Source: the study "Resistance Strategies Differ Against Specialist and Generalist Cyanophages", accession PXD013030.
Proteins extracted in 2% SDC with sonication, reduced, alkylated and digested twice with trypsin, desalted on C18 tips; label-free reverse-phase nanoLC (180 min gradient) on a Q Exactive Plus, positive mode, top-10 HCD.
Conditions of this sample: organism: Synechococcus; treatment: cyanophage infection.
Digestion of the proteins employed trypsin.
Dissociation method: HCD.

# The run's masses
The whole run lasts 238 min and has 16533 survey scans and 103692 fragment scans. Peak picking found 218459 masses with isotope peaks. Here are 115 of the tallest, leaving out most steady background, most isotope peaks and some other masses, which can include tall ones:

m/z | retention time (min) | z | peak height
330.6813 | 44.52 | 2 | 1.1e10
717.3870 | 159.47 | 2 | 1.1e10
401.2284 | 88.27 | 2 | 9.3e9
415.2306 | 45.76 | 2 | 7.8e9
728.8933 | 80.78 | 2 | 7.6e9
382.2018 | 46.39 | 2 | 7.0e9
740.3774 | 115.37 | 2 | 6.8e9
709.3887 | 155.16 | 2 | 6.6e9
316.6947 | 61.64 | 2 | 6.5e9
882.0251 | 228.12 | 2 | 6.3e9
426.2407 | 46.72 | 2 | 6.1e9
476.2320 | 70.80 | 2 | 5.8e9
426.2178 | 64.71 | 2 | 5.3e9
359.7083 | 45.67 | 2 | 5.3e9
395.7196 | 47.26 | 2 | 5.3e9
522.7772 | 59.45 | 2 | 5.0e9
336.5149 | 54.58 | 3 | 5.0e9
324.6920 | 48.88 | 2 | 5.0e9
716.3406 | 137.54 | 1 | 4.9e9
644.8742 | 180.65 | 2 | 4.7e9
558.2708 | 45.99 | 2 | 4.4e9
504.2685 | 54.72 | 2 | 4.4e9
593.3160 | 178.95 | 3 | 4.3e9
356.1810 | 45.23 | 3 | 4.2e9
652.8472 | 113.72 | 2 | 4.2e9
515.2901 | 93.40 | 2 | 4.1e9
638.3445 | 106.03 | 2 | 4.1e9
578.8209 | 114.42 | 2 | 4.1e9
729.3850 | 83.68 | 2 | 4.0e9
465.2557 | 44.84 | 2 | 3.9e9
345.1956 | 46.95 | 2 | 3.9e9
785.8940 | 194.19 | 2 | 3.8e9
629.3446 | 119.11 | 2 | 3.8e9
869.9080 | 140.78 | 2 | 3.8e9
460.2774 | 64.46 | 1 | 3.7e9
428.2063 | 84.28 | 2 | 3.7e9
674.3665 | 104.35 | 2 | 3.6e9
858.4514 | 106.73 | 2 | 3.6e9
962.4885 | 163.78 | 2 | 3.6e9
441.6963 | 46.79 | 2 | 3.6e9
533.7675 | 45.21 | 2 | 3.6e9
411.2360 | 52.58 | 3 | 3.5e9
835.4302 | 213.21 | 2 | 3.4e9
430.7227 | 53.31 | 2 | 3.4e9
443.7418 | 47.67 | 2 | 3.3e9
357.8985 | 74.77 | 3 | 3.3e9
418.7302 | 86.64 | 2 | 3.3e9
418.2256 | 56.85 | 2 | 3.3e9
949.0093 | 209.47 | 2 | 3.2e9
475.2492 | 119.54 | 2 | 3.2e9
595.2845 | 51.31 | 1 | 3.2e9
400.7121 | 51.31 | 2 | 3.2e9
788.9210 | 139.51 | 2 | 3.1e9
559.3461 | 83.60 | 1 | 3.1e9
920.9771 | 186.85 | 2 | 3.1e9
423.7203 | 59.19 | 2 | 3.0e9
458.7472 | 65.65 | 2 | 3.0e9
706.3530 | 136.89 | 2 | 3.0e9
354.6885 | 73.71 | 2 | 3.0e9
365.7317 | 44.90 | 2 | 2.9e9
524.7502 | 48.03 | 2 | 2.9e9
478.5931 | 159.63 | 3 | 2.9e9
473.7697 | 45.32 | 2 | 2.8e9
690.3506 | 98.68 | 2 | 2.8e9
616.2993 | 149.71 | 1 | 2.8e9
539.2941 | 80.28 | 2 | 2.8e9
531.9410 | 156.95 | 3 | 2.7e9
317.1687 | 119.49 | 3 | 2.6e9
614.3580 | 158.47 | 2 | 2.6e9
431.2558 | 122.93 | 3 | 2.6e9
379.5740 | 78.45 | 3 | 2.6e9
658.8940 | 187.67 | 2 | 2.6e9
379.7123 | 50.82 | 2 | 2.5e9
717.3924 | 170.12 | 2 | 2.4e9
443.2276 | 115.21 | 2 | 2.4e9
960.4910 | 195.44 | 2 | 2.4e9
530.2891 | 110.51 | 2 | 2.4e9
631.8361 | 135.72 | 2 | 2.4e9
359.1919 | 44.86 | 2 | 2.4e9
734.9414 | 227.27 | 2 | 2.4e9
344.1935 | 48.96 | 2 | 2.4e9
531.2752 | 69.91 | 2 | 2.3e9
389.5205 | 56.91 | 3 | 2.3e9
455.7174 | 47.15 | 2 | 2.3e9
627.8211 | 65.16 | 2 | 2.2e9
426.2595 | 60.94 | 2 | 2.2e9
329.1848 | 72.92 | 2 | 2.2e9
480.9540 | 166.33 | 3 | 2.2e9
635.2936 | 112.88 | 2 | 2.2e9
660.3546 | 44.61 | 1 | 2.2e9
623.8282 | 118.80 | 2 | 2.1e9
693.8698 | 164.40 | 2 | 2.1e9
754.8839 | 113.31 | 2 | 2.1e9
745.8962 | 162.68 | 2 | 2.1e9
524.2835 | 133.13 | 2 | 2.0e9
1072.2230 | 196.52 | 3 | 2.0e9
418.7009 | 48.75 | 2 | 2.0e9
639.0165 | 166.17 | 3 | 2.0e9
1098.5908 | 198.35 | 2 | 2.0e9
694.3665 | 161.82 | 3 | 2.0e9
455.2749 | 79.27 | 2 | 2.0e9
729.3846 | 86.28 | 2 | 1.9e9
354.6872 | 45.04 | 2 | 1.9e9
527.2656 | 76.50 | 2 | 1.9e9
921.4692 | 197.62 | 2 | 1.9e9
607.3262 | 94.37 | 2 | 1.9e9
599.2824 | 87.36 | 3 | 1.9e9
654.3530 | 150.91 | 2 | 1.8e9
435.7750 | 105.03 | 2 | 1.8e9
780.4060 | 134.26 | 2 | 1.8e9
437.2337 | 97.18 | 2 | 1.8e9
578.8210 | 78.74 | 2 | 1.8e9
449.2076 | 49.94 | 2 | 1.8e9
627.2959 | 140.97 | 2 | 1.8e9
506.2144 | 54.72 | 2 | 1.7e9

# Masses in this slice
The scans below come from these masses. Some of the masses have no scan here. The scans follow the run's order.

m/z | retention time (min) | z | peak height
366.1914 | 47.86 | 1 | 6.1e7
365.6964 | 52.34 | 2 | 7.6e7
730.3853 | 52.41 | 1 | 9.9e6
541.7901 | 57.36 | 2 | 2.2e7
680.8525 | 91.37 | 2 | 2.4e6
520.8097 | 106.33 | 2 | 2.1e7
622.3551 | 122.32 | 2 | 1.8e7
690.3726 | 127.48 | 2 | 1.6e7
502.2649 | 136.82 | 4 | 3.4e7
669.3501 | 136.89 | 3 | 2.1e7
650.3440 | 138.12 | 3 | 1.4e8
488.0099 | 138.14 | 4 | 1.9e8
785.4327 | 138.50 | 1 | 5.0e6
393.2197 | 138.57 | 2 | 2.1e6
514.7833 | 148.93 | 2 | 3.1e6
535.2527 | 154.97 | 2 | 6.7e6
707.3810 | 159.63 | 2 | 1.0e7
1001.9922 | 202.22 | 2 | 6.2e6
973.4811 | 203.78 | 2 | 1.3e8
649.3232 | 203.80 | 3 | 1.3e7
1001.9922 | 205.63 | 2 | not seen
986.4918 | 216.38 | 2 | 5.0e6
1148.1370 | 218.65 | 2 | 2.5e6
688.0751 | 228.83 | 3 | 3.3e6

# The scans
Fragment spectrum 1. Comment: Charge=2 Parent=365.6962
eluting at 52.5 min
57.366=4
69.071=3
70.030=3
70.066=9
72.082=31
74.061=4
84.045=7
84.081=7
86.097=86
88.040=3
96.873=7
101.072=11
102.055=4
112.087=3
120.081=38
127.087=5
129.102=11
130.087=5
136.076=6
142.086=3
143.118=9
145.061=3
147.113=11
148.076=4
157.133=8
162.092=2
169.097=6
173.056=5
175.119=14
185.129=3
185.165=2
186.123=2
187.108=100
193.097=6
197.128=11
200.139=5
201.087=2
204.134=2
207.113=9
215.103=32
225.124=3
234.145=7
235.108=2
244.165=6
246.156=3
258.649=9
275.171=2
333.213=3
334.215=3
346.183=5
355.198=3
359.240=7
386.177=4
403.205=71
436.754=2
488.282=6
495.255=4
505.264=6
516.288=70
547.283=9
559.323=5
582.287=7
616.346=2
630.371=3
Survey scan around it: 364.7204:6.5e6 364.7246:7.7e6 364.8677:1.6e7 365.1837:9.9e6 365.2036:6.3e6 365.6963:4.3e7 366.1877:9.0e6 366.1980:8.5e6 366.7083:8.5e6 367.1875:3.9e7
Labelled peaks: y1 +R at 175.119 | y3 +GN at 346.183 | y4 +G at 403.205 | y5 +I at 516.288 | y5++ at 258.649 | b2 +DV at 215.103 | y4-NH3 at 386.177 | a1 at 88.040 | a2 at 187.108 | immonium V at 72.082 | immonium L/I at 86.097 | immonium R-NH3 at 112.087
Proposed sequence: DVIGGNR, fairly high, 90%

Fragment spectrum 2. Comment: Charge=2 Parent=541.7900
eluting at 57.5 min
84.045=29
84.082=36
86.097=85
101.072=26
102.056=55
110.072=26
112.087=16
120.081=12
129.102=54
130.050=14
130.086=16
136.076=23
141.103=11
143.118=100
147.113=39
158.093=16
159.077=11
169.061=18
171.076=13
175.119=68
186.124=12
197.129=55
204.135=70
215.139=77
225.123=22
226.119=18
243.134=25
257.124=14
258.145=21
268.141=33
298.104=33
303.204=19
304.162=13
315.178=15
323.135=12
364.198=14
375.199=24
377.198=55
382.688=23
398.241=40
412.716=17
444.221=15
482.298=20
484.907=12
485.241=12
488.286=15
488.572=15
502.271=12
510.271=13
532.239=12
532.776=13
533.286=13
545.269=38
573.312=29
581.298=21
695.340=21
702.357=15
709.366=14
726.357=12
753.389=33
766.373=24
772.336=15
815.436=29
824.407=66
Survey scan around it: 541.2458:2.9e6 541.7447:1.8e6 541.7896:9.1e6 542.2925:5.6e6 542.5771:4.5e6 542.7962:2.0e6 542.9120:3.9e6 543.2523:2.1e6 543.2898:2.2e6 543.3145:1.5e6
Labelled peaks: y1 +R at 175.119 | y4 +QQA at 502.271 | y5 +A at 573.312 | y6 +E at 702.357 | y7 +L at 815.436 | b2 +[Gln->pyro-Glu]-QR at 268.141 | b4 +LE at 510.271 | b5 +A at 581.298 | b6 +Q at 709.366 | y1-NH3 at 158.093 | y4-NH3 at 485.241 | b3-NH3 at 364.198 | a1 at 84.045 | prec-H2O++ at 532.776 | prec-NH3++ at 533.286 | immonium L/I at 86.097 | immonium Q at 101.072 | immonium E at 102.056 | immonium R-NH3 at 112.087
Proposed sequence: [Gln->pyro-Glu]-QRLEAQQAR, high, 99%

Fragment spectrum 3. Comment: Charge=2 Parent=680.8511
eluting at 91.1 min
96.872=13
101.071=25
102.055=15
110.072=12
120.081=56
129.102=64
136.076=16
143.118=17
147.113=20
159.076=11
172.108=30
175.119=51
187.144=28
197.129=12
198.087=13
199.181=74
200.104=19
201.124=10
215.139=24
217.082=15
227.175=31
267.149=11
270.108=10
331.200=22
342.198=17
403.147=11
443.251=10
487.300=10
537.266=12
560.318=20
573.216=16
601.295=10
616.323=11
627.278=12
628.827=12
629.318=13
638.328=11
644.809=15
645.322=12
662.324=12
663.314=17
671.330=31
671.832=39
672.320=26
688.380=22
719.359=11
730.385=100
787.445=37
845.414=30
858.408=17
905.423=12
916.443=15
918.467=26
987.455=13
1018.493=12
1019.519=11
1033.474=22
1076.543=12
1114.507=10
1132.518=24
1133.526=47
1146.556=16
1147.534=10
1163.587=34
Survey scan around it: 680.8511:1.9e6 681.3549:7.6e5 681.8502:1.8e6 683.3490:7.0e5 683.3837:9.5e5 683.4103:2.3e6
Labelled peaks: y1 +K at 147.113 | y3 +PS at 331.200 | y7 at 719.359 | y9 +AQ at 918.467 | y10 +N[Deamidated] at 1033.474 | y11 +I at 1146.556 | b2 +LT at 215.139 | b4 +IN[Deamidated] at 443.251 | b8 at 858.408 | y1-H2O at 129.102 | b2-H2O at 197.129 | a2 at 187.144 | immonium Q at 101.071
Proposed sequence: LTIN[Deamidated]AQDTTAPSK, fairly high, 85%; another sequence or form, very low, 15%

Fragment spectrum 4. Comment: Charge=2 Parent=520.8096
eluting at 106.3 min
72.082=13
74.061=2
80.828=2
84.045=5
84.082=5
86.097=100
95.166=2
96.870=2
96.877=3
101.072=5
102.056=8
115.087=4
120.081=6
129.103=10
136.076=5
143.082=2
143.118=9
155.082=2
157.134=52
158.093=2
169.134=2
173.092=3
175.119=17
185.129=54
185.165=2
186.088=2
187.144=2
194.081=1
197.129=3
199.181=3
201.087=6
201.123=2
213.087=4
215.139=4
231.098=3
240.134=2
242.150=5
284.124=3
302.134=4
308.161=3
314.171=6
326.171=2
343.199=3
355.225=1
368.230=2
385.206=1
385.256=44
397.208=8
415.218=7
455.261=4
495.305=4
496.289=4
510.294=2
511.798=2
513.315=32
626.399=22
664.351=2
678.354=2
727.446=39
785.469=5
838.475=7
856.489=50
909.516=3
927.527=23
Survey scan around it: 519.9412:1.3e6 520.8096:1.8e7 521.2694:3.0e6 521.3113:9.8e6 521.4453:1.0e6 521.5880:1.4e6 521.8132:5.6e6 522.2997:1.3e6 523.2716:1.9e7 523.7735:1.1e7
Labelled peaks: y1 +R at 175.119 | y3 +PL at 385.256 | y4 +Q at 513.315 | y5 +I at 626.399 | y6 +T at 727.446 | y7 +E at 856.489 | y8 +A at 927.527 | b2 +LA at 185.129 | b3 +E at 314.171 | b4 +T at 415.218 | y1-NH3 at 158.093 | y3-NH3 at 368.230 | y4-H2O at 495.305 | y4-NH3 at 496.289 | y6-H2O++ at 355.225 | y7-H2O at 838.475 | y8-H2O at 909.516 | y8-H2O++ at 455.261 | b4-H2O at 397.208 | b5-H2O at 510.294 | a2 at 157.134 | internal AE-CO at 173.092 | internal TI-CO at 187.144 | internal TI-H2O at 197.129 | internal AE at 201.087 | internal ET-H2O at 213.087 | internal TI at 215.139 | internal ET at 231.098 | internal IQ at 242.150 | internal AET-H2O at 284.124 | internal AET at 302.134 | internal TIQ at 343.199 | immonium T at 74.061 | immonium E-H2O at 84.045 | immonium L/I at 86.097 | immonium Q at 101.072 | immonium E at 102.056
Proposed sequence: LAETIQPLR, high, 99%

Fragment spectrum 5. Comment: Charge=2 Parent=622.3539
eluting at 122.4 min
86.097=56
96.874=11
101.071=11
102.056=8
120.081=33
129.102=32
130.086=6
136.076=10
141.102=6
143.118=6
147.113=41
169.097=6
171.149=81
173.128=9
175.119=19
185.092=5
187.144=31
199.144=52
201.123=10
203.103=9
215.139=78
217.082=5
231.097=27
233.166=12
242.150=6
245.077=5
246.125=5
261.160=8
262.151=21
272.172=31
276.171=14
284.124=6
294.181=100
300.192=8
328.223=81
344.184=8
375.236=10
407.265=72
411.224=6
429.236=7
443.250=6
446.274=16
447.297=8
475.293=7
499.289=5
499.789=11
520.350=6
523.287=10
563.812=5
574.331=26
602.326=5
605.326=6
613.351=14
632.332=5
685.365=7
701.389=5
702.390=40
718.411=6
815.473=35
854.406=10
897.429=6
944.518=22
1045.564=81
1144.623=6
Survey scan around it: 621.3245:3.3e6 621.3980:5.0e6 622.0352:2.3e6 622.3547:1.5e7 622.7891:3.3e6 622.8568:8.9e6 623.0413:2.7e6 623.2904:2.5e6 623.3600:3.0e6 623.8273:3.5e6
Labelled peaks: y1 +R at 175.119 | y2 +S at 262.151 | y3 +I at 375.236 | y4 +A at 446.274 | y5 +Q at 574.331 | y6 +Q at 702.390 | y7 +L at 815.473 | y8 +E at 944.518 | y9 +T at 1045.564 | y9++ at 523.287 | y10 +V at 1144.623 | b2 +VV at 199.144 | b3 +T at 300.192 | b4 +E at 429.236 | y6-NH3 at 685.365 | y10-H2O++ at 563.812 | b4-H2O at 411.224 | a2 at 171.149 | prec-H2O++ at 613.351 | internal VT-CO at 173.128 | internal VT at 201.123 | internal TE-CO at 203.103 | internal TE at 231.097 | internal LQ at 242.150 | internal TEL at 344.184 | internal VTEL at 443.250 | immonium L/I at 86.097 | immonium Q at 101.071 | immonium E at 102.056
Proposed sequence: VVTELQQAISR, high, 99%

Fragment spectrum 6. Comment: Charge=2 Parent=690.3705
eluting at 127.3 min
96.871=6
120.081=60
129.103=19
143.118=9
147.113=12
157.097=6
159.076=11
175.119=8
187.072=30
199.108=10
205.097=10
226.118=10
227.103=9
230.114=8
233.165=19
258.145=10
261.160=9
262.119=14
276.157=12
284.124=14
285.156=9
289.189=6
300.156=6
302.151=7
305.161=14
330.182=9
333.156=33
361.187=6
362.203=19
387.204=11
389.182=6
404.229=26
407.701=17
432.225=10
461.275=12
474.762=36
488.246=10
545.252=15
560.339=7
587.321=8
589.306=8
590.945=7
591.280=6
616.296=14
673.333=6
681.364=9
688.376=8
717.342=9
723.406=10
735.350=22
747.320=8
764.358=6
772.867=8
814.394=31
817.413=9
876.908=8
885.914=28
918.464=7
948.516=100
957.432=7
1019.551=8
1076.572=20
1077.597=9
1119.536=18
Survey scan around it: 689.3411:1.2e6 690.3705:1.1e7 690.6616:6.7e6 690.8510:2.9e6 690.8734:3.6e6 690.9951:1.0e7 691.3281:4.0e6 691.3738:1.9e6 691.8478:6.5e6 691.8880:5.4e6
Labelled peaks: y1 +K at 147.113 | y3 +SQ at 362.203 | y4 +V at 461.275 | y5 +V at 560.339 | y6 +Y at 723.406 | y8 +PQ at 948.516 | y8++ at 474.762 | y9 +A at 1019.551 | y10 +G at 1076.572 | b2 +VG at 157.097 | b4 +FG at 361.187 | b5 +A at 432.225 | y2-NH3 at 258.145 | a2 at 129.103 | a5 at 404.229 | prec-H2O++ at 681.364 | internal GAP at 226.118 | internal GFG at 262.119 | internal GFGA at 333.156 | internal PQY at 389.182 | internal PQYVV at 587.321 | immonium F at 120.081
Proposed sequence: VGFGAPQYVVSQK, high, 99%

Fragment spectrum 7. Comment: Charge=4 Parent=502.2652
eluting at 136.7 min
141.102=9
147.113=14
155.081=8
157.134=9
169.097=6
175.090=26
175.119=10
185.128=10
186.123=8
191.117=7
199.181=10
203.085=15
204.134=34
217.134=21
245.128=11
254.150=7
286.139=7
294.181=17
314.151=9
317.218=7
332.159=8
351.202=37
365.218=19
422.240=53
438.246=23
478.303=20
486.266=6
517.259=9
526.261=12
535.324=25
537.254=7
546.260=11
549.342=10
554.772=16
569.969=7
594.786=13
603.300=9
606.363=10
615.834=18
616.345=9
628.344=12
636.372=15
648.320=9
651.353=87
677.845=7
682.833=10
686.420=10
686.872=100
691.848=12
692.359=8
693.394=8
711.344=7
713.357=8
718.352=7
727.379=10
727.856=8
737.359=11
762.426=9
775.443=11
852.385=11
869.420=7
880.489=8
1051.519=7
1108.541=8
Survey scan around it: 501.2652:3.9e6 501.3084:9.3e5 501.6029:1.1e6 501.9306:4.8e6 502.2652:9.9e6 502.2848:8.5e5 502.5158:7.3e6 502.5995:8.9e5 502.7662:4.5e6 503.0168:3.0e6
Labelled peaks: y1 +K at 147.113 | y2 +F at 294.181 | y3 +A at 365.218 | y4 +L at 478.303 | y5 +A at 549.342 | y6 +S at 636.372 | y8 +PF at 880.489 | b4-H2O at 438.246 | b7-H2O at 737.359 | b8-H2O at 852.385 | b10-H2O at 1108.541 | b10-H2O++ at 554.772 | b11-H2O++ at 603.300 | internal PFS-H2O at 314.151 | internal PFS at 332.159
Proposed sequence: EAVRPSDDK[Carbamidomethyl]APFSALAFK, very low, 35%; another sequence or form, medium, 65%

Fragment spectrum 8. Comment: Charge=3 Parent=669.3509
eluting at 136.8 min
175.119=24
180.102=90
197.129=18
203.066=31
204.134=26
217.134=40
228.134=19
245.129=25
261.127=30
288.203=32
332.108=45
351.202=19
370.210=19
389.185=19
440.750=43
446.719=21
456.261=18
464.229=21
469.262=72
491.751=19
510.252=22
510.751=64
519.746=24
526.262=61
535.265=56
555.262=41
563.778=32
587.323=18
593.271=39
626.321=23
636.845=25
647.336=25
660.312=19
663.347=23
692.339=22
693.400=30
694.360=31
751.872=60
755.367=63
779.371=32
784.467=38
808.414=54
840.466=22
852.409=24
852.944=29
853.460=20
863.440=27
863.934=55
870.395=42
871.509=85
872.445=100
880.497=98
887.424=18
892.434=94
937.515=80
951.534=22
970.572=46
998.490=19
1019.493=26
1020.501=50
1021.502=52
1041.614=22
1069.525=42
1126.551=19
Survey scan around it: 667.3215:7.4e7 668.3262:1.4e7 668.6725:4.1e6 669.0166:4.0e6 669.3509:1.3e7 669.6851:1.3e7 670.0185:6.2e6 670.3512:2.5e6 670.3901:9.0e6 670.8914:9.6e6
Labelled peaks: none
Proposed sequence: no confident match

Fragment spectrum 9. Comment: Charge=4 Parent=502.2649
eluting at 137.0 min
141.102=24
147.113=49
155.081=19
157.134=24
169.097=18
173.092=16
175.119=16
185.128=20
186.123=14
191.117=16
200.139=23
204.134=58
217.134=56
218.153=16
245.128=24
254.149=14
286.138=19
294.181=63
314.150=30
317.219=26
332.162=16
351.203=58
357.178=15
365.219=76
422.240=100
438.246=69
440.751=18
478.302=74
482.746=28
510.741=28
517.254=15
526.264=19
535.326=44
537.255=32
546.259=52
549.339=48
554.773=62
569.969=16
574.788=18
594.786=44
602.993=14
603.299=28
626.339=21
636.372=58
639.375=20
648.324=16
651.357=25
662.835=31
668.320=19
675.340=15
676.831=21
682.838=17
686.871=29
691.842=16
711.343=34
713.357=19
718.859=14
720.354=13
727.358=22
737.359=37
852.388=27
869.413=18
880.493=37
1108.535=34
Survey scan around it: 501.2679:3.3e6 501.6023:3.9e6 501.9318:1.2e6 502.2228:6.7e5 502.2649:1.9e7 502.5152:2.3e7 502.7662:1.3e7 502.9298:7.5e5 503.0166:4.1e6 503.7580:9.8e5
Labelled peaks: y1 +K at 147.113 | y2 +F at 294.181 | y3 +A at 365.219 | y4 +L at 478.302 | y5 +A at 549.339 | y6 +S at 636.372 | y8 +PF at 880.493 | y8++ at 440.751 | y11++ +DK[Carbamidomethyl]A at 626.339 | y12-NH3++ at 675.340 | y13-NH3++ at 718.859 | b4-H2O at 438.246 | b7-H2O at 737.359 | b8-H2O at 852.388 | b10-H2O at 1108.535 | b10-H2O++ at 554.773 | b11-H2O++ at 603.299 | b12-H2O++ at 676.831 | b13-H2O++ at 720.354 | a2 at 173.092 | internal AP-CO at 141.102 | internal AL-CO at 157.134 | internal AP at 169.097 | internal AL at 185.128 | internal PF-CO at 217.134 | internal PF at 245.128 | internal PFS-H2O at 314.150 | internal PFS at 332.162
Proposed sequence: EAVRPSDDK[Carbamidomethyl]APFSALAFK, medium, 70%; another sequence or form, very low, 30%

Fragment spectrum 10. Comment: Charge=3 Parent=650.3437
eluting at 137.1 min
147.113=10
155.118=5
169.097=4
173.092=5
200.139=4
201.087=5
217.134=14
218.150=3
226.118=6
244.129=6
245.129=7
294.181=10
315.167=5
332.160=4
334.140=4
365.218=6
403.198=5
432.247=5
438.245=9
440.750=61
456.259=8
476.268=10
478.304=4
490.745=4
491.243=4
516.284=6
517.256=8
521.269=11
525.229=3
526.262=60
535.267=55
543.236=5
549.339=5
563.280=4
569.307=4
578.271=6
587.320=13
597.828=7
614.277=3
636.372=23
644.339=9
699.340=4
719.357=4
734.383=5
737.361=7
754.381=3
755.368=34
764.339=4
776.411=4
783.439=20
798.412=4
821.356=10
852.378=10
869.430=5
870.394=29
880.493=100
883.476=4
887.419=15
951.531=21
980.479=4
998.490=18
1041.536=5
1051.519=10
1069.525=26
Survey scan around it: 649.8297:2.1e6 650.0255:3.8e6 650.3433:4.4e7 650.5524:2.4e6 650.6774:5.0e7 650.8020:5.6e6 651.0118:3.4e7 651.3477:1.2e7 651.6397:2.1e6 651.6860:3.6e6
Labelled peaks: y1 +K at 147.113 | y2 +F at 294.181 | y3 +A at 365.218 | y4 +L at 478.304 | y5 +A at 549.339 | y6 +S at 636.372 | y7 +F at 783.439 | y8 +P at 880.493 | y8++ at 440.750 | y9 +A at 951.531 | y9++ at 476.268 | y11++ +DK at 597.828 | b2 +EA at 201.087 | b4 +VR at 456.259 | b7 +PSD at 755.368 | b8 +D at 870.394 | b9 +K at 998.490 | b10 +A at 1069.525 | b10++ at 535.267 | b4-H2O at 438.245 | b7-H2O at 737.361 | b8-H2O at 852.378 | b9-H2O at 980.479 | b9-H2O++ at 490.745 | b10-H2O at 1051.519 | b10-H2O++ at 526.262 | a2 at 173.092 | a10 at 1041.536 | prec-H2O+++ at 644.339 | internal AP at 169.097 | internal KA at 200.139 | internal PF-CO at 217.134 | internal DK at 244.129 | internal PF at 245.129 | internal DKA at 315.167 | internal PFS at 332.160 | internal APFS at 403.198 | internal PFSAL at 516.284 | internal PFSALA at 587.320 | internal PSDDKA at 614.277 | b9-H2O++ isotope at 491.243
Proposed sequence: EAVRPSDDKAPFSALAFK, high, 99%

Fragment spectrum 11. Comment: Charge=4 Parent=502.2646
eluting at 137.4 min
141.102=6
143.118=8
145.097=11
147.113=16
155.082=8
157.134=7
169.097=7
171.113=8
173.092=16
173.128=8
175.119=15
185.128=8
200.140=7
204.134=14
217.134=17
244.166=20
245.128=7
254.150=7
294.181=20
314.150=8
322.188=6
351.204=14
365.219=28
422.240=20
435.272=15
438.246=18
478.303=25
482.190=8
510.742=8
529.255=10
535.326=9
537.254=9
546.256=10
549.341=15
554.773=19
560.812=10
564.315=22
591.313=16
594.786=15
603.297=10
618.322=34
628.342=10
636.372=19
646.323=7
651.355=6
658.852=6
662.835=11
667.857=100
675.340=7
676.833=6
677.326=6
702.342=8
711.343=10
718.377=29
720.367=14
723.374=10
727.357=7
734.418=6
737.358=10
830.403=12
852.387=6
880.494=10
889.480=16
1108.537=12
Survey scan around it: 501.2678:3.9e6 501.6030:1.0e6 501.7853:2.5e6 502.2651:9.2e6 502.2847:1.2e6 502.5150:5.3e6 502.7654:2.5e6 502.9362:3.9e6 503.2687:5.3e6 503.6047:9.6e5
Labelled peaks: y1 +K at 147.113 | y2 +F at 294.181 | y3 +A at 365.219 | y4 +L at 478.303 | y5 +A at 549.341 | y6 +S at 636.372 | y8 +PF at 880.494 | y12-NH3++ at 675.340 | b4-H2O at 438.246 | b7-H2O at 737.358 | b8-H2O at 852.387 | b10-H2O at 1108.537 | b10-H2O++ at 554.773 | b11-H2O++ at 603.297 | b12-H2O++ at 676.833 | b12-NH3++ at 677.326 | a2 at 173.092
Proposed sequence: EAVRPSDDK[Carbamidomethyl]APFSALAFK, very low, 35%; another sequence or form, medium, 65%

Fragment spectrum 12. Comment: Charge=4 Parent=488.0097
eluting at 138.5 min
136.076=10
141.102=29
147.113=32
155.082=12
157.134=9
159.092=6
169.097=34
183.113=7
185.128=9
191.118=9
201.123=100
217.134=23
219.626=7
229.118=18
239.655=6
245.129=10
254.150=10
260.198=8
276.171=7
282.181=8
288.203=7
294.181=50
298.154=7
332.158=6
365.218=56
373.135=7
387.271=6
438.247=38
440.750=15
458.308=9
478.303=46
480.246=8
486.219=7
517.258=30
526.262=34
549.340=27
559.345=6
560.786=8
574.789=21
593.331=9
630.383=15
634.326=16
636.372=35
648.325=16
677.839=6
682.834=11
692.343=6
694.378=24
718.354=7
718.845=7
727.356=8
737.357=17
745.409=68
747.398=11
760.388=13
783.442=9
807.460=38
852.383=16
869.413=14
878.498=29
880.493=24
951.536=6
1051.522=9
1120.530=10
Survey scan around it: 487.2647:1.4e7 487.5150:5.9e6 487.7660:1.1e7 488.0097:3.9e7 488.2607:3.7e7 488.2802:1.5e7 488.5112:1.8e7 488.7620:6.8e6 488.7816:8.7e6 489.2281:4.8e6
The same neutral mass as scan 10, in a different charge state. Shared peaks include scan 10's y3, y4, y5, y6, y7, y8, y8++ and y9.
Labelled peaks: y1 +K at 147.113 | y2 +F at 294.181 | y3 +A at 365.218 | y3++ at 183.113 | y4 +L at 478.303 | y4++ at 239.655 | y5 +A at 549.340 | y6 +S at 636.372 | y7 +F at 783.442 | y8 +P at 880.493 | y8++ at 440.750 | y9 +A at 951.536 | y2-H2O at 276.171 | b4-H2O at 438.247 | b4-H2O++ at 219.626 | b7-H2O at 737.357 | b8-H2O at 852.383 | b10-H2O at 1051.522 | b10-H2O++ at 526.262 | b11-H2O++ at 574.789 | b12-H2O++ at 648.325 | b14-H2O++ at 727.356 | internal AP-CO at 141.102 | internal AL-CO at 157.134 | internal AP at 169.097 | internal AL at 185.128 | internal PF-CO at 217.134 | internal PF at 245.129 | internal PFS at 332.158
Proposed sequence: EAVRPSDDKAPFSALAFK, high, 99%

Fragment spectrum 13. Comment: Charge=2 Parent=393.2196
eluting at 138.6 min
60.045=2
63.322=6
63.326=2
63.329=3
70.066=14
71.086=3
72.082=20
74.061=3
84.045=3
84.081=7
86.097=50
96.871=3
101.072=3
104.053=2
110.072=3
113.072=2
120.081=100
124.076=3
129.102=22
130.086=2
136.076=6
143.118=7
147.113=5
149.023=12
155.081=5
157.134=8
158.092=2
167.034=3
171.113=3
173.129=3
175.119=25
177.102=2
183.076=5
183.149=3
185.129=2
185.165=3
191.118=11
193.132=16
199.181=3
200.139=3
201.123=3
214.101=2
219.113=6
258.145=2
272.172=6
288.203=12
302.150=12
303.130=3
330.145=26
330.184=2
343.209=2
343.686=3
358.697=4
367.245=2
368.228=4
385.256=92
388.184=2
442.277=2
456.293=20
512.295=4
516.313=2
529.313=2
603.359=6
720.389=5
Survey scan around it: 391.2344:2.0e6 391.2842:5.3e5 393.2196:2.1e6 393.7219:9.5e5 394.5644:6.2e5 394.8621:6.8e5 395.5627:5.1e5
Labelled peaks: y1 +R at 175.119 | y2 +L at 288.203 | y3 +P at 385.256 | y4 +A at 456.293 | y5 +F at 603.359 | b2 +[Gln->pyro-Glu]-QA at 183.076 | b3 +F at 330.145 | y1-NH3 at 158.092 | y3-H2O at 367.245 | y3-NH3 at 368.228 | a1 at 84.045 | a2 at 155.081 | a3 at 302.150 | internal AF-CO at 191.118 | internal AF at 219.113 | immonium P at 70.066 | immonium L/I at 86.097 | immonium Q at 101.072 | immonium F at 120.081
Proposed sequence: [Gln->pyro-Glu]-QAFAPLR, high, 99%

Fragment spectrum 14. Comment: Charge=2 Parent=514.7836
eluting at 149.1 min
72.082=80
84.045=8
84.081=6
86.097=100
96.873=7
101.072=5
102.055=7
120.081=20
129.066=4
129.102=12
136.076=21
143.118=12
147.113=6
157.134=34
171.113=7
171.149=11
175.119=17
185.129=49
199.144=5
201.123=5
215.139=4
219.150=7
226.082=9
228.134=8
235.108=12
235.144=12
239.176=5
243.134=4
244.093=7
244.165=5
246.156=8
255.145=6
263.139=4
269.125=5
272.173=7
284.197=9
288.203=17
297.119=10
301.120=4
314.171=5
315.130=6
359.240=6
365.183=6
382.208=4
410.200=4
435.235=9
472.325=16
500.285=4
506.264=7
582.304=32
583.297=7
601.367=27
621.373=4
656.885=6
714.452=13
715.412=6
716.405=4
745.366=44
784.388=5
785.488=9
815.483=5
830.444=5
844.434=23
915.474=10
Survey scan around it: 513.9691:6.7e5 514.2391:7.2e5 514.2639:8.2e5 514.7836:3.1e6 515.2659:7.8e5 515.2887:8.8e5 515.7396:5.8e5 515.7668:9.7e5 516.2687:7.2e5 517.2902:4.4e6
Labelled peaks: y1 +R at 175.119 | y2 +P at 272.173 | y3 +Y at 435.235 | y4 +F at 582.304 | y5 +Y at 745.366 | y6 +V at 844.434 | y7 +A at 915.474 | b2 +LA at 185.129 | b3 +V at 284.197 | y2-NH3 at 255.145 | a2 at 157.134 | prec-NH3++ at 506.264 | internal AV-CO at 143.118 | internal AV at 171.113 | internal VY-CO at 235.144 | internal VY at 263.139 | immonium V at 72.082 | immonium L/I at 86.097 | immonium F at 120.081 | immonium Y at 136.076
Proposed sequence: LAVYFYPR, high, 99%

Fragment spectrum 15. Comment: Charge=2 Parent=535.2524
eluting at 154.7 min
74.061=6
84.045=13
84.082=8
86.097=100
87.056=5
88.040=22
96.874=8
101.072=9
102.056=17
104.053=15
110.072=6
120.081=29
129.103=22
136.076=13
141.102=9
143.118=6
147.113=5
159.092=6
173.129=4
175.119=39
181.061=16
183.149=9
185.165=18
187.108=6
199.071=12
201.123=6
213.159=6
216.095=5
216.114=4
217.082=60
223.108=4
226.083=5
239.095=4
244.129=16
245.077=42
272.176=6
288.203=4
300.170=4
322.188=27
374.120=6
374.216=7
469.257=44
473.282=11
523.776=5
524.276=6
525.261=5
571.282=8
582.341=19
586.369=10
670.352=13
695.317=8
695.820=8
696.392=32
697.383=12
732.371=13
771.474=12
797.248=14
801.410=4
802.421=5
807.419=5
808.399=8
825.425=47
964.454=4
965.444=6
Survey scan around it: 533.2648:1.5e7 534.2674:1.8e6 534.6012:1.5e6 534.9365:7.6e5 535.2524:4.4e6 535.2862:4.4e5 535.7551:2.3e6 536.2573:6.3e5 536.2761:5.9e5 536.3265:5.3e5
Labelled peaks: y1 +R at 175.119 | y2 +F at 322.188 | y3 +F at 469.257 | y4 +L at 582.341 | y6 +EN at 825.425 | b2 +DE at 245.077 | b3 +E at 374.120 | y6-H2O at 807.419 | y6-NH3 at 808.399 | a1 at 88.040 | a2 at 217.082 | immonium E-H2O at 84.045 | immonium L/I at 86.097 | immonium N at 87.056 | immonium E at 102.056 | immonium F at 120.081
Proposed sequence: DEENLFFR, high, 99%

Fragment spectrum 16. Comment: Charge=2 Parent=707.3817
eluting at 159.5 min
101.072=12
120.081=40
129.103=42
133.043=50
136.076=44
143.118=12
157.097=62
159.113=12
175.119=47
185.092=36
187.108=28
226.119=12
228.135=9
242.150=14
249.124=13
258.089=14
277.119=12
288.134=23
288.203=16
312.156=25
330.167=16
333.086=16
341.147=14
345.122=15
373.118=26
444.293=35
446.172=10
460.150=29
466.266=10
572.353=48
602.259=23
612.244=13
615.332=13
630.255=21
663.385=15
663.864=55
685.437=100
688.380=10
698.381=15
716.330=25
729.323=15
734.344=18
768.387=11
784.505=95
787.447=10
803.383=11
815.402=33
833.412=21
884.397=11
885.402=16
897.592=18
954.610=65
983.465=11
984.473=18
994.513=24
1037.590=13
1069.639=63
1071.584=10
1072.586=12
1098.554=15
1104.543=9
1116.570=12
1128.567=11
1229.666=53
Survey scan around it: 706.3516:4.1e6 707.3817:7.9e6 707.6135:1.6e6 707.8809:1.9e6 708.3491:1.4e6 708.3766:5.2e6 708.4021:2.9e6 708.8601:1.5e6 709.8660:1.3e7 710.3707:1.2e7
Labelled peaks: y1 +R at 175.119 | y2 +L at 288.203 | y4 +GV at 444.293 | y5 +Q at 572.353 | y6 +I at 685.437 | y7 +V at 784.505 | y8 +L at 897.592 | y9 +G at 954.610 | y10 +D at 1069.639 | y11 +C[Carbamidomethyl] at 1229.666 | y11++ at 615.332 | y12++ +P at 663.864 | b2 +SP at 185.092 | b3 +C[Carbamidomethyl] at 345.122 | b4 +D at 460.150 | b6 +GL at 630.255 | b7 +V at 729.323 | b6-H2O at 612.244 | a2 at 157.097 | a6 at 602.259 | prec-H2O++ at 698.381 | internal IQ at 242.150 | internal PC[Carbamidomethyl] at 258.089 | internal C[Carbamidomethyl]DG at 333.086 | internal PC[Carbamidomethyl]D at 373.118 | internal C[Carbamidomethyl]DGL at 446.172 | immonium Q at 101.072 | immonium C(cam) at 133.043
Proposed sequence: SPC[Carbamidomethyl]DGLVIQGVLR, high, 99%

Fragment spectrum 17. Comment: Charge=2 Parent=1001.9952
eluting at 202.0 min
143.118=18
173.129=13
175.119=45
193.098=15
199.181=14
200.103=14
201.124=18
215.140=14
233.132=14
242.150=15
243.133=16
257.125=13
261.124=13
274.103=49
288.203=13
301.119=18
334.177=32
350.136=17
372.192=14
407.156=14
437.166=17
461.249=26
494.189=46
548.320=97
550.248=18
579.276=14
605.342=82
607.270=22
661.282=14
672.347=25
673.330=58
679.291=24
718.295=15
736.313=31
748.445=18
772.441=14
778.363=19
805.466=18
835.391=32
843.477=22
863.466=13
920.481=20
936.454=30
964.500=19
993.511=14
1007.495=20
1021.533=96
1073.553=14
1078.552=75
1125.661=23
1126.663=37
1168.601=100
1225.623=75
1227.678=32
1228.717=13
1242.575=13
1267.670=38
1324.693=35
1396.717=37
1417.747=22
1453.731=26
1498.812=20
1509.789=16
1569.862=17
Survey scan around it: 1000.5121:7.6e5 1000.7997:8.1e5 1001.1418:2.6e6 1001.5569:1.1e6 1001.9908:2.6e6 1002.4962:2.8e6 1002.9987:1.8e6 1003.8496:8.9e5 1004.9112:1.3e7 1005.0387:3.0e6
Labelled peaks: y1 +R at 175.119 | y2 +L at 288.203 | y4 +PY at 548.320 | y6 +TV at 748.445 | y7 +D[Carbamidomethyl] at 920.481 | y8 +T at 1021.533 | y9 +G at 1078.552 | y10 +F at 1225.623 | y11 +V at 1324.693 | y12 +E at 1453.731 | b3 +SGE at 274.103 | b4 +Y at 437.166 | b5 +L at 550.248 | b6 +E at 679.291 | b7 +V at 778.363 | b6-H2O at 661.282 | internal GEY at 350.136
Proposed sequence: SGEYLEVFGTD[Carbamidomethyl]TVPYLR, low, 45%; [Carbamidomethyl]-SGEYLEVFGTDTVPYLR, very low, 10%; another sequence or form, low, 45%

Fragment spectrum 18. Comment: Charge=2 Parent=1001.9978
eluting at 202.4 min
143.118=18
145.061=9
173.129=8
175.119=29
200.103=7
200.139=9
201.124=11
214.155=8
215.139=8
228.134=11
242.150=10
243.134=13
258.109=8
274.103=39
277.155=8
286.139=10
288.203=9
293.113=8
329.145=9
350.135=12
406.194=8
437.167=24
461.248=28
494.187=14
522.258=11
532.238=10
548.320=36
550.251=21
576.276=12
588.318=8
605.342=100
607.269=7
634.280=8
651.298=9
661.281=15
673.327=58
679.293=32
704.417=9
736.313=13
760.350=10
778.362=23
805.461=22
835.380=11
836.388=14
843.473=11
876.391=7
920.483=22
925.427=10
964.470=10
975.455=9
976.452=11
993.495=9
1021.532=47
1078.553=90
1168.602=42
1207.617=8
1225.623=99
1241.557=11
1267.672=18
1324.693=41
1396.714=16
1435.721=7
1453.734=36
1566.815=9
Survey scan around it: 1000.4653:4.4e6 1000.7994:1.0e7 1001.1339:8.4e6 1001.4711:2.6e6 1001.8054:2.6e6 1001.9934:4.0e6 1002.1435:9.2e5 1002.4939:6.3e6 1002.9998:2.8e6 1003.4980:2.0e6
Labelled peaks: none
Proposed sequence: no peptide assigned

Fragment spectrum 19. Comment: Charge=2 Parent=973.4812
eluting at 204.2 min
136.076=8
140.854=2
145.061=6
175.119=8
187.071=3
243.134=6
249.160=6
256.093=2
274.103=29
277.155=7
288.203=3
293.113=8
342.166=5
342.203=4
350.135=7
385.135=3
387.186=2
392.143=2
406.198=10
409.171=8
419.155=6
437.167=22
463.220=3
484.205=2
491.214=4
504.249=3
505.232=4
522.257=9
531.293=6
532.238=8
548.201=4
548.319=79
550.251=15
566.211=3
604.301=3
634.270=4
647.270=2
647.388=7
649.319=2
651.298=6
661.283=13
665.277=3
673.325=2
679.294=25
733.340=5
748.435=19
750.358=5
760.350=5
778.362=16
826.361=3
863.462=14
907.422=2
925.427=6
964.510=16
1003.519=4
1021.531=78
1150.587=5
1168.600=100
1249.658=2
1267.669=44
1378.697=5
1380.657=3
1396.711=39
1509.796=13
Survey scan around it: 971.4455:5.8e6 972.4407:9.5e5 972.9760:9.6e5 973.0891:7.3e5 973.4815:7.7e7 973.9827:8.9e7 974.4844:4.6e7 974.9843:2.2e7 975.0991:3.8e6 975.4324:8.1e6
Labelled peaks: y1 +R at 175.119 | y2 +L at 288.203 | y4 +PY at 548.319 | y5 +V at 647.388 | y6 +T at 748.435 | y7 +D at 863.462 | y8 +T at 964.510 | y9 +G at 1021.531 | y10 +F at 1168.600 | y11 +V at 1267.669 | y12 +E at 1396.711 | y13 +L at 1509.796 | b2 +SG at 145.061 | b3 +E at 274.103 | b4 +Y at 437.167 | b5 +L at 550.251 | b6 +E at 679.294 | b7 +V at 778.362 | b8 +F at 925.427 | y4-NH3 at 531.293 | y9-H2O at 1003.519 | y10-H2O at 1150.587 | y11-H2O at 1249.658 | y12-H2O at 1378.697 | b3-H2O at 256.093 | b4-H2O at 419.155 | b5-H2O at 532.238 | b6-H2O at 661.283 | b7-H2O at 760.350 | b8-H2O at 907.422 | a4 at 409.171 | a5 at 522.257 | a6 at 651.298 | internal GE at 187.071 | internal LE at 243.134 | internal YL-CO at 249.160 | internal YL at 277.155 | internal EY at 293.113 | internal LEV at 342.203 | internal GEY at 350.135 | internal EYL at 406.198 | internal GEYL at 463.220 | immonium Y at 136.076
Proposed sequence: SGEYLEVFGTDTVPYLR, high, 99%

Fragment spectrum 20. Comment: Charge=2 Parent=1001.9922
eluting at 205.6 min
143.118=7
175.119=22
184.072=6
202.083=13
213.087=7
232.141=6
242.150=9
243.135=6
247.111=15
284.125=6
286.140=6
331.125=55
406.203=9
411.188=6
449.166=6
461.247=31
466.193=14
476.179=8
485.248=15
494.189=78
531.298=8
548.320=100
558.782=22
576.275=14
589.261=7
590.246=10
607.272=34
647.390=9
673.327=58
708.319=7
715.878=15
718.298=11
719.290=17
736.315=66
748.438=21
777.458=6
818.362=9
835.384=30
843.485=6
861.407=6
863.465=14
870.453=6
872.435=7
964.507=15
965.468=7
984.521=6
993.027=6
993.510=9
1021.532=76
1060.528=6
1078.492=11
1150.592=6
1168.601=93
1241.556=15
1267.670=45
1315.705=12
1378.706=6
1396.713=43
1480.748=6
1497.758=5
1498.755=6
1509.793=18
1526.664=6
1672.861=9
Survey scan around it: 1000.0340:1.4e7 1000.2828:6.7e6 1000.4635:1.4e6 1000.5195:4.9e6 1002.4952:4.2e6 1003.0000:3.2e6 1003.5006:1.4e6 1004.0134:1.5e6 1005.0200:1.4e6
Compared with scan 19, the neutral mass is about 57.02 Da heavier. Recurring here: that scan's y6, y7, y8, y9, y10, y11, y12 and y13. Moved by the same mass: that scan's b2 to 202.083, b3 to 331.125, b4 to 494.189, b5 to 607.272, b6 to 736.315.
Labelled peaks: y1 +R at 175.119 | y4 +PYL at 548.320 | y5 +V at 647.390 | y6 +T at 748.438 | y7 +D at 863.465 | y8 +T at 964.507 | y9 +G at 1021.532 | y10 +F at 1168.601 | y11 +V at 1267.670 | y12 +E at 1396.713 | y13 +L at 1509.793 | y14 +Y at 1672.861 | b2 +[Carbamidomethyl]-SG at 202.083 | b3 +E at 331.125 | b4 +Y at 494.189 | b5 +L at 607.272 | b6 +E at 736.315 | b7 +V at 835.384 | y4-NH3 at 531.298 | y10-H2O at 1150.592 | y12-H2O at 1378.706 | b2-H2O at 184.072 | b4-H2O at 476.179 | b5-H2O at 589.261 | b6-H2O at 718.298 | a4 at 466.193 | a6 at 708.319 | internal LE at 243.135
Proposed sequence: [Carbamidomethyl]-SGEYLEVFGTDTVPYLR, low, 55%; another sequence or form, low, 45%

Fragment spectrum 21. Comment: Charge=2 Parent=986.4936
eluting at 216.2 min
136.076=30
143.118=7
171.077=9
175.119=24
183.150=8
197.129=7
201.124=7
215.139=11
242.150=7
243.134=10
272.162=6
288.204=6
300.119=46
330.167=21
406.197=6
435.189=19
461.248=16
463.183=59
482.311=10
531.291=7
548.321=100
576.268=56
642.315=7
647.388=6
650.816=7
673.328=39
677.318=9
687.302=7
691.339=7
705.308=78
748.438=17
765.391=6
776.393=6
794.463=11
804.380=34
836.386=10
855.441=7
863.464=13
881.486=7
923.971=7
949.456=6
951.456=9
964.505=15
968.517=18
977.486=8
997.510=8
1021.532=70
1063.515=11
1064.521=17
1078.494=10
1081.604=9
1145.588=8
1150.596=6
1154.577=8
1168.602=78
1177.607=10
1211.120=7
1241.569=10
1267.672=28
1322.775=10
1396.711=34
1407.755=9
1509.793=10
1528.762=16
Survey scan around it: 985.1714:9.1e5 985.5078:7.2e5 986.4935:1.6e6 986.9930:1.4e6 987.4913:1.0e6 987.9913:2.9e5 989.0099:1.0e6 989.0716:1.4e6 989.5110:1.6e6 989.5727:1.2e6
Relative to scan 19, the neutral mass is about 26.02 Da heavier. The peaks in common include that scan's y6, y7, y8, y9, y10, y11, y12 and y13. Shifted by that mass: that scan's b3 to 300.119, b4 to 463.183, b5 to 576.268, b6 to 705.308, b7 to 804.380.
Labelled peaks: y1 +R at 175.119 | y2 +L at 288.204 | y4 +PY at 548.321 | y5 +V at 647.388 | y6 +T at 748.438 | y7 +D at 863.464 | y8 +T at 964.505 | y9 +G at 1021.532 | y10 +F at 1168.602 | y11 +V at 1267.672 | y12 +E at 1396.711 | y13 +L at 1509.793 | b2 +[Delta:H(2)C(2)]-SG at 171.077 | b3 +E at 300.119 | b4 +Y at 463.183 | b5 +L at 576.268 | b6 +E at 705.308 | b7 +V at 804.380 | b8 +F at 951.456 | y4-NH3 at 531.291 | y10-H2O at 1150.596 | b6-H2O at 687.302 | a4 at 435.189 | a6 at 677.318 | prec-H2O++ at 977.486 | internal VP at 197.129 | internal TV at 201.124 | internal LE-CO at 215.139 | internal LE at 243.134 | internal EYL at 406.197 | immonium Y at 136.076
Proposed sequence: [Delta:H(2)C(2)]-SGEYLEVFGTDTVPYLR, fairly high, 90%

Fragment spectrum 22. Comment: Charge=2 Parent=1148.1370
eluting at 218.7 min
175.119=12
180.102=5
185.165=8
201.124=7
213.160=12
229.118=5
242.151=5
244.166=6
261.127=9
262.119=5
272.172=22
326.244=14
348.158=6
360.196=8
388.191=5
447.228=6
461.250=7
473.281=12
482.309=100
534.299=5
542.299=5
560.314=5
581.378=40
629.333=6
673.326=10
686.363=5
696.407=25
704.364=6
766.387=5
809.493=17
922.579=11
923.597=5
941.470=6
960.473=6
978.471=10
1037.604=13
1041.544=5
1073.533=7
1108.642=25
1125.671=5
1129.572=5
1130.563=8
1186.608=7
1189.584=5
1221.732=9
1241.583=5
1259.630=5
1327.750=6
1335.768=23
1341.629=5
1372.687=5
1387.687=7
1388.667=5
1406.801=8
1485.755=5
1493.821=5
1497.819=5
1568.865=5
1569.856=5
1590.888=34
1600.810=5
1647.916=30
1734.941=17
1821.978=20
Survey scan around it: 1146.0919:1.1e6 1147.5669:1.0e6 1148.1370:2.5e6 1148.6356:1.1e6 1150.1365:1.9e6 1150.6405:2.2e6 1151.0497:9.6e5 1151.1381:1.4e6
Labelled peaks: none
Proposed sequence: none found

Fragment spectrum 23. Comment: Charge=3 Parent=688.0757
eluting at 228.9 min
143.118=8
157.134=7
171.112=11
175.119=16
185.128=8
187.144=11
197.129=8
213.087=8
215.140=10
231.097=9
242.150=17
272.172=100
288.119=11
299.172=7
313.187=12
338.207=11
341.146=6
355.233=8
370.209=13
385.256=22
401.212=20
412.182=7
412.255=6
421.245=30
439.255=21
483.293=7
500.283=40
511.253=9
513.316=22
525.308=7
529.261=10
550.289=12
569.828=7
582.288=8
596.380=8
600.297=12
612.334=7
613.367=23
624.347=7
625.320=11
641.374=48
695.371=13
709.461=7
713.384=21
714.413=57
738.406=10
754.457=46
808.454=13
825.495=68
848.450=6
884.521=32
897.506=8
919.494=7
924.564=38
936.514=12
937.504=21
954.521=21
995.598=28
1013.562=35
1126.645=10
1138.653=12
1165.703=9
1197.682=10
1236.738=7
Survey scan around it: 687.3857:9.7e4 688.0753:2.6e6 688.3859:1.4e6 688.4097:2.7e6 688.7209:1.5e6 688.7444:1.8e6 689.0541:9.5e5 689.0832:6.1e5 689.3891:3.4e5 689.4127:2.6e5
Labelled peaks: y1 +R at 175.119 | y2 +P at 272.172 | y3 +L at 385.256 | y4 +Q at 513.316 | y5 +Q at 641.374 | y6 +L at 754.457 | y7 +A at 825.495 | y8 +V at 924.564 | y9 +A at 995.598 | y11 +GL at 1165.703 | y12 +A at 1236.738 | b6 at 529.261 | b7 +A at 600.297 | b8 +L at 713.384 | b10 +IA at 897.506 | b11 +G at 954.521 | b13 +LA at 1138.653 | y5-NH3 at 624.347 | b4-H2O at 341.146 | b5-H2O at 412.182 | b6-H2O at 511.253 | b7-H2O at 582.288 | b8-H2O at 695.371 | b9-H2O at 808.454 | b11-H2O at 936.514 | internal AV-CO at 143.118 | internal AL-CO at 157.134 | internal AV at 171.112 | internal AL at 185.128 | internal TE-H2O at 213.087 | internal TE at 231.097 | internal LQ at 242.150 | internal GTE at 288.119 | internal ALQ at 313.187 | internal AVAL at 355.233 | internal LQQ at 370.209 | internal VALQ at 412.255 | internal LQQL at 483.293
Proposed sequence: AGTEAVALIAGLAVALQQLPR, high, 99%

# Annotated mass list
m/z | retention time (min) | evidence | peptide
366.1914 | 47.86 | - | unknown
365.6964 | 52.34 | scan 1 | DVIGGNR
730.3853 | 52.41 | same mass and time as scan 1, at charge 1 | DVIGGNR
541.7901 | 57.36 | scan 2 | [Gln->pyro-Glu]-QRLEAQQAR
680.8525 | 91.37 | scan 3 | LTIN[Deamidated]AQDTTAPSK
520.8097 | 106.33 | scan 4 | LAETIQPLR
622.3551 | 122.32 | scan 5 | VVTELQQAISR
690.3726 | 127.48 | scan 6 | VGFGAPQYVVSQK
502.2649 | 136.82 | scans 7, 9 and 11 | EAVRPSDDK[Carbamidomethyl]APFSALAFK (uncertain)
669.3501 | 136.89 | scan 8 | unknown
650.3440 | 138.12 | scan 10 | EAVRPSDDKAPFSALAFK
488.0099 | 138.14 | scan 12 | EAVRPSDDKAPFSALAFK
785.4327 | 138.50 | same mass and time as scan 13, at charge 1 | [Gln->pyro-Glu]-QAFAPLR
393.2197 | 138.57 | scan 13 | [Gln->pyro-Glu]-QAFAPLR
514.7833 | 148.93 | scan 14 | LAVYFYPR
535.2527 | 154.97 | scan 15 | DEENLFFR
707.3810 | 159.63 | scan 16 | SPC[Carbamidomethyl]DGLVIQGVLR
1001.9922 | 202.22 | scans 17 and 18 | SGEYLEVFGTD[Carbamidomethyl]TVPYLR (only a guess)
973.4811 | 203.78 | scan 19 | SGEYLEVFGTDTVPYLR
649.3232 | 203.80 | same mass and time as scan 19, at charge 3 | SGEYLEVFGTDTVPYLR
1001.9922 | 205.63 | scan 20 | [Carbamidomethyl]-SGEYLEVFGTDTVPYLR (uncertain)
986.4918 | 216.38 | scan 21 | [Delta:H(2)C(2)]-SGEYLEVFGTDTVPYLR
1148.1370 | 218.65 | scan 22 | unknown
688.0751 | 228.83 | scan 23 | AGTEAVALIAGLAVALQQLPR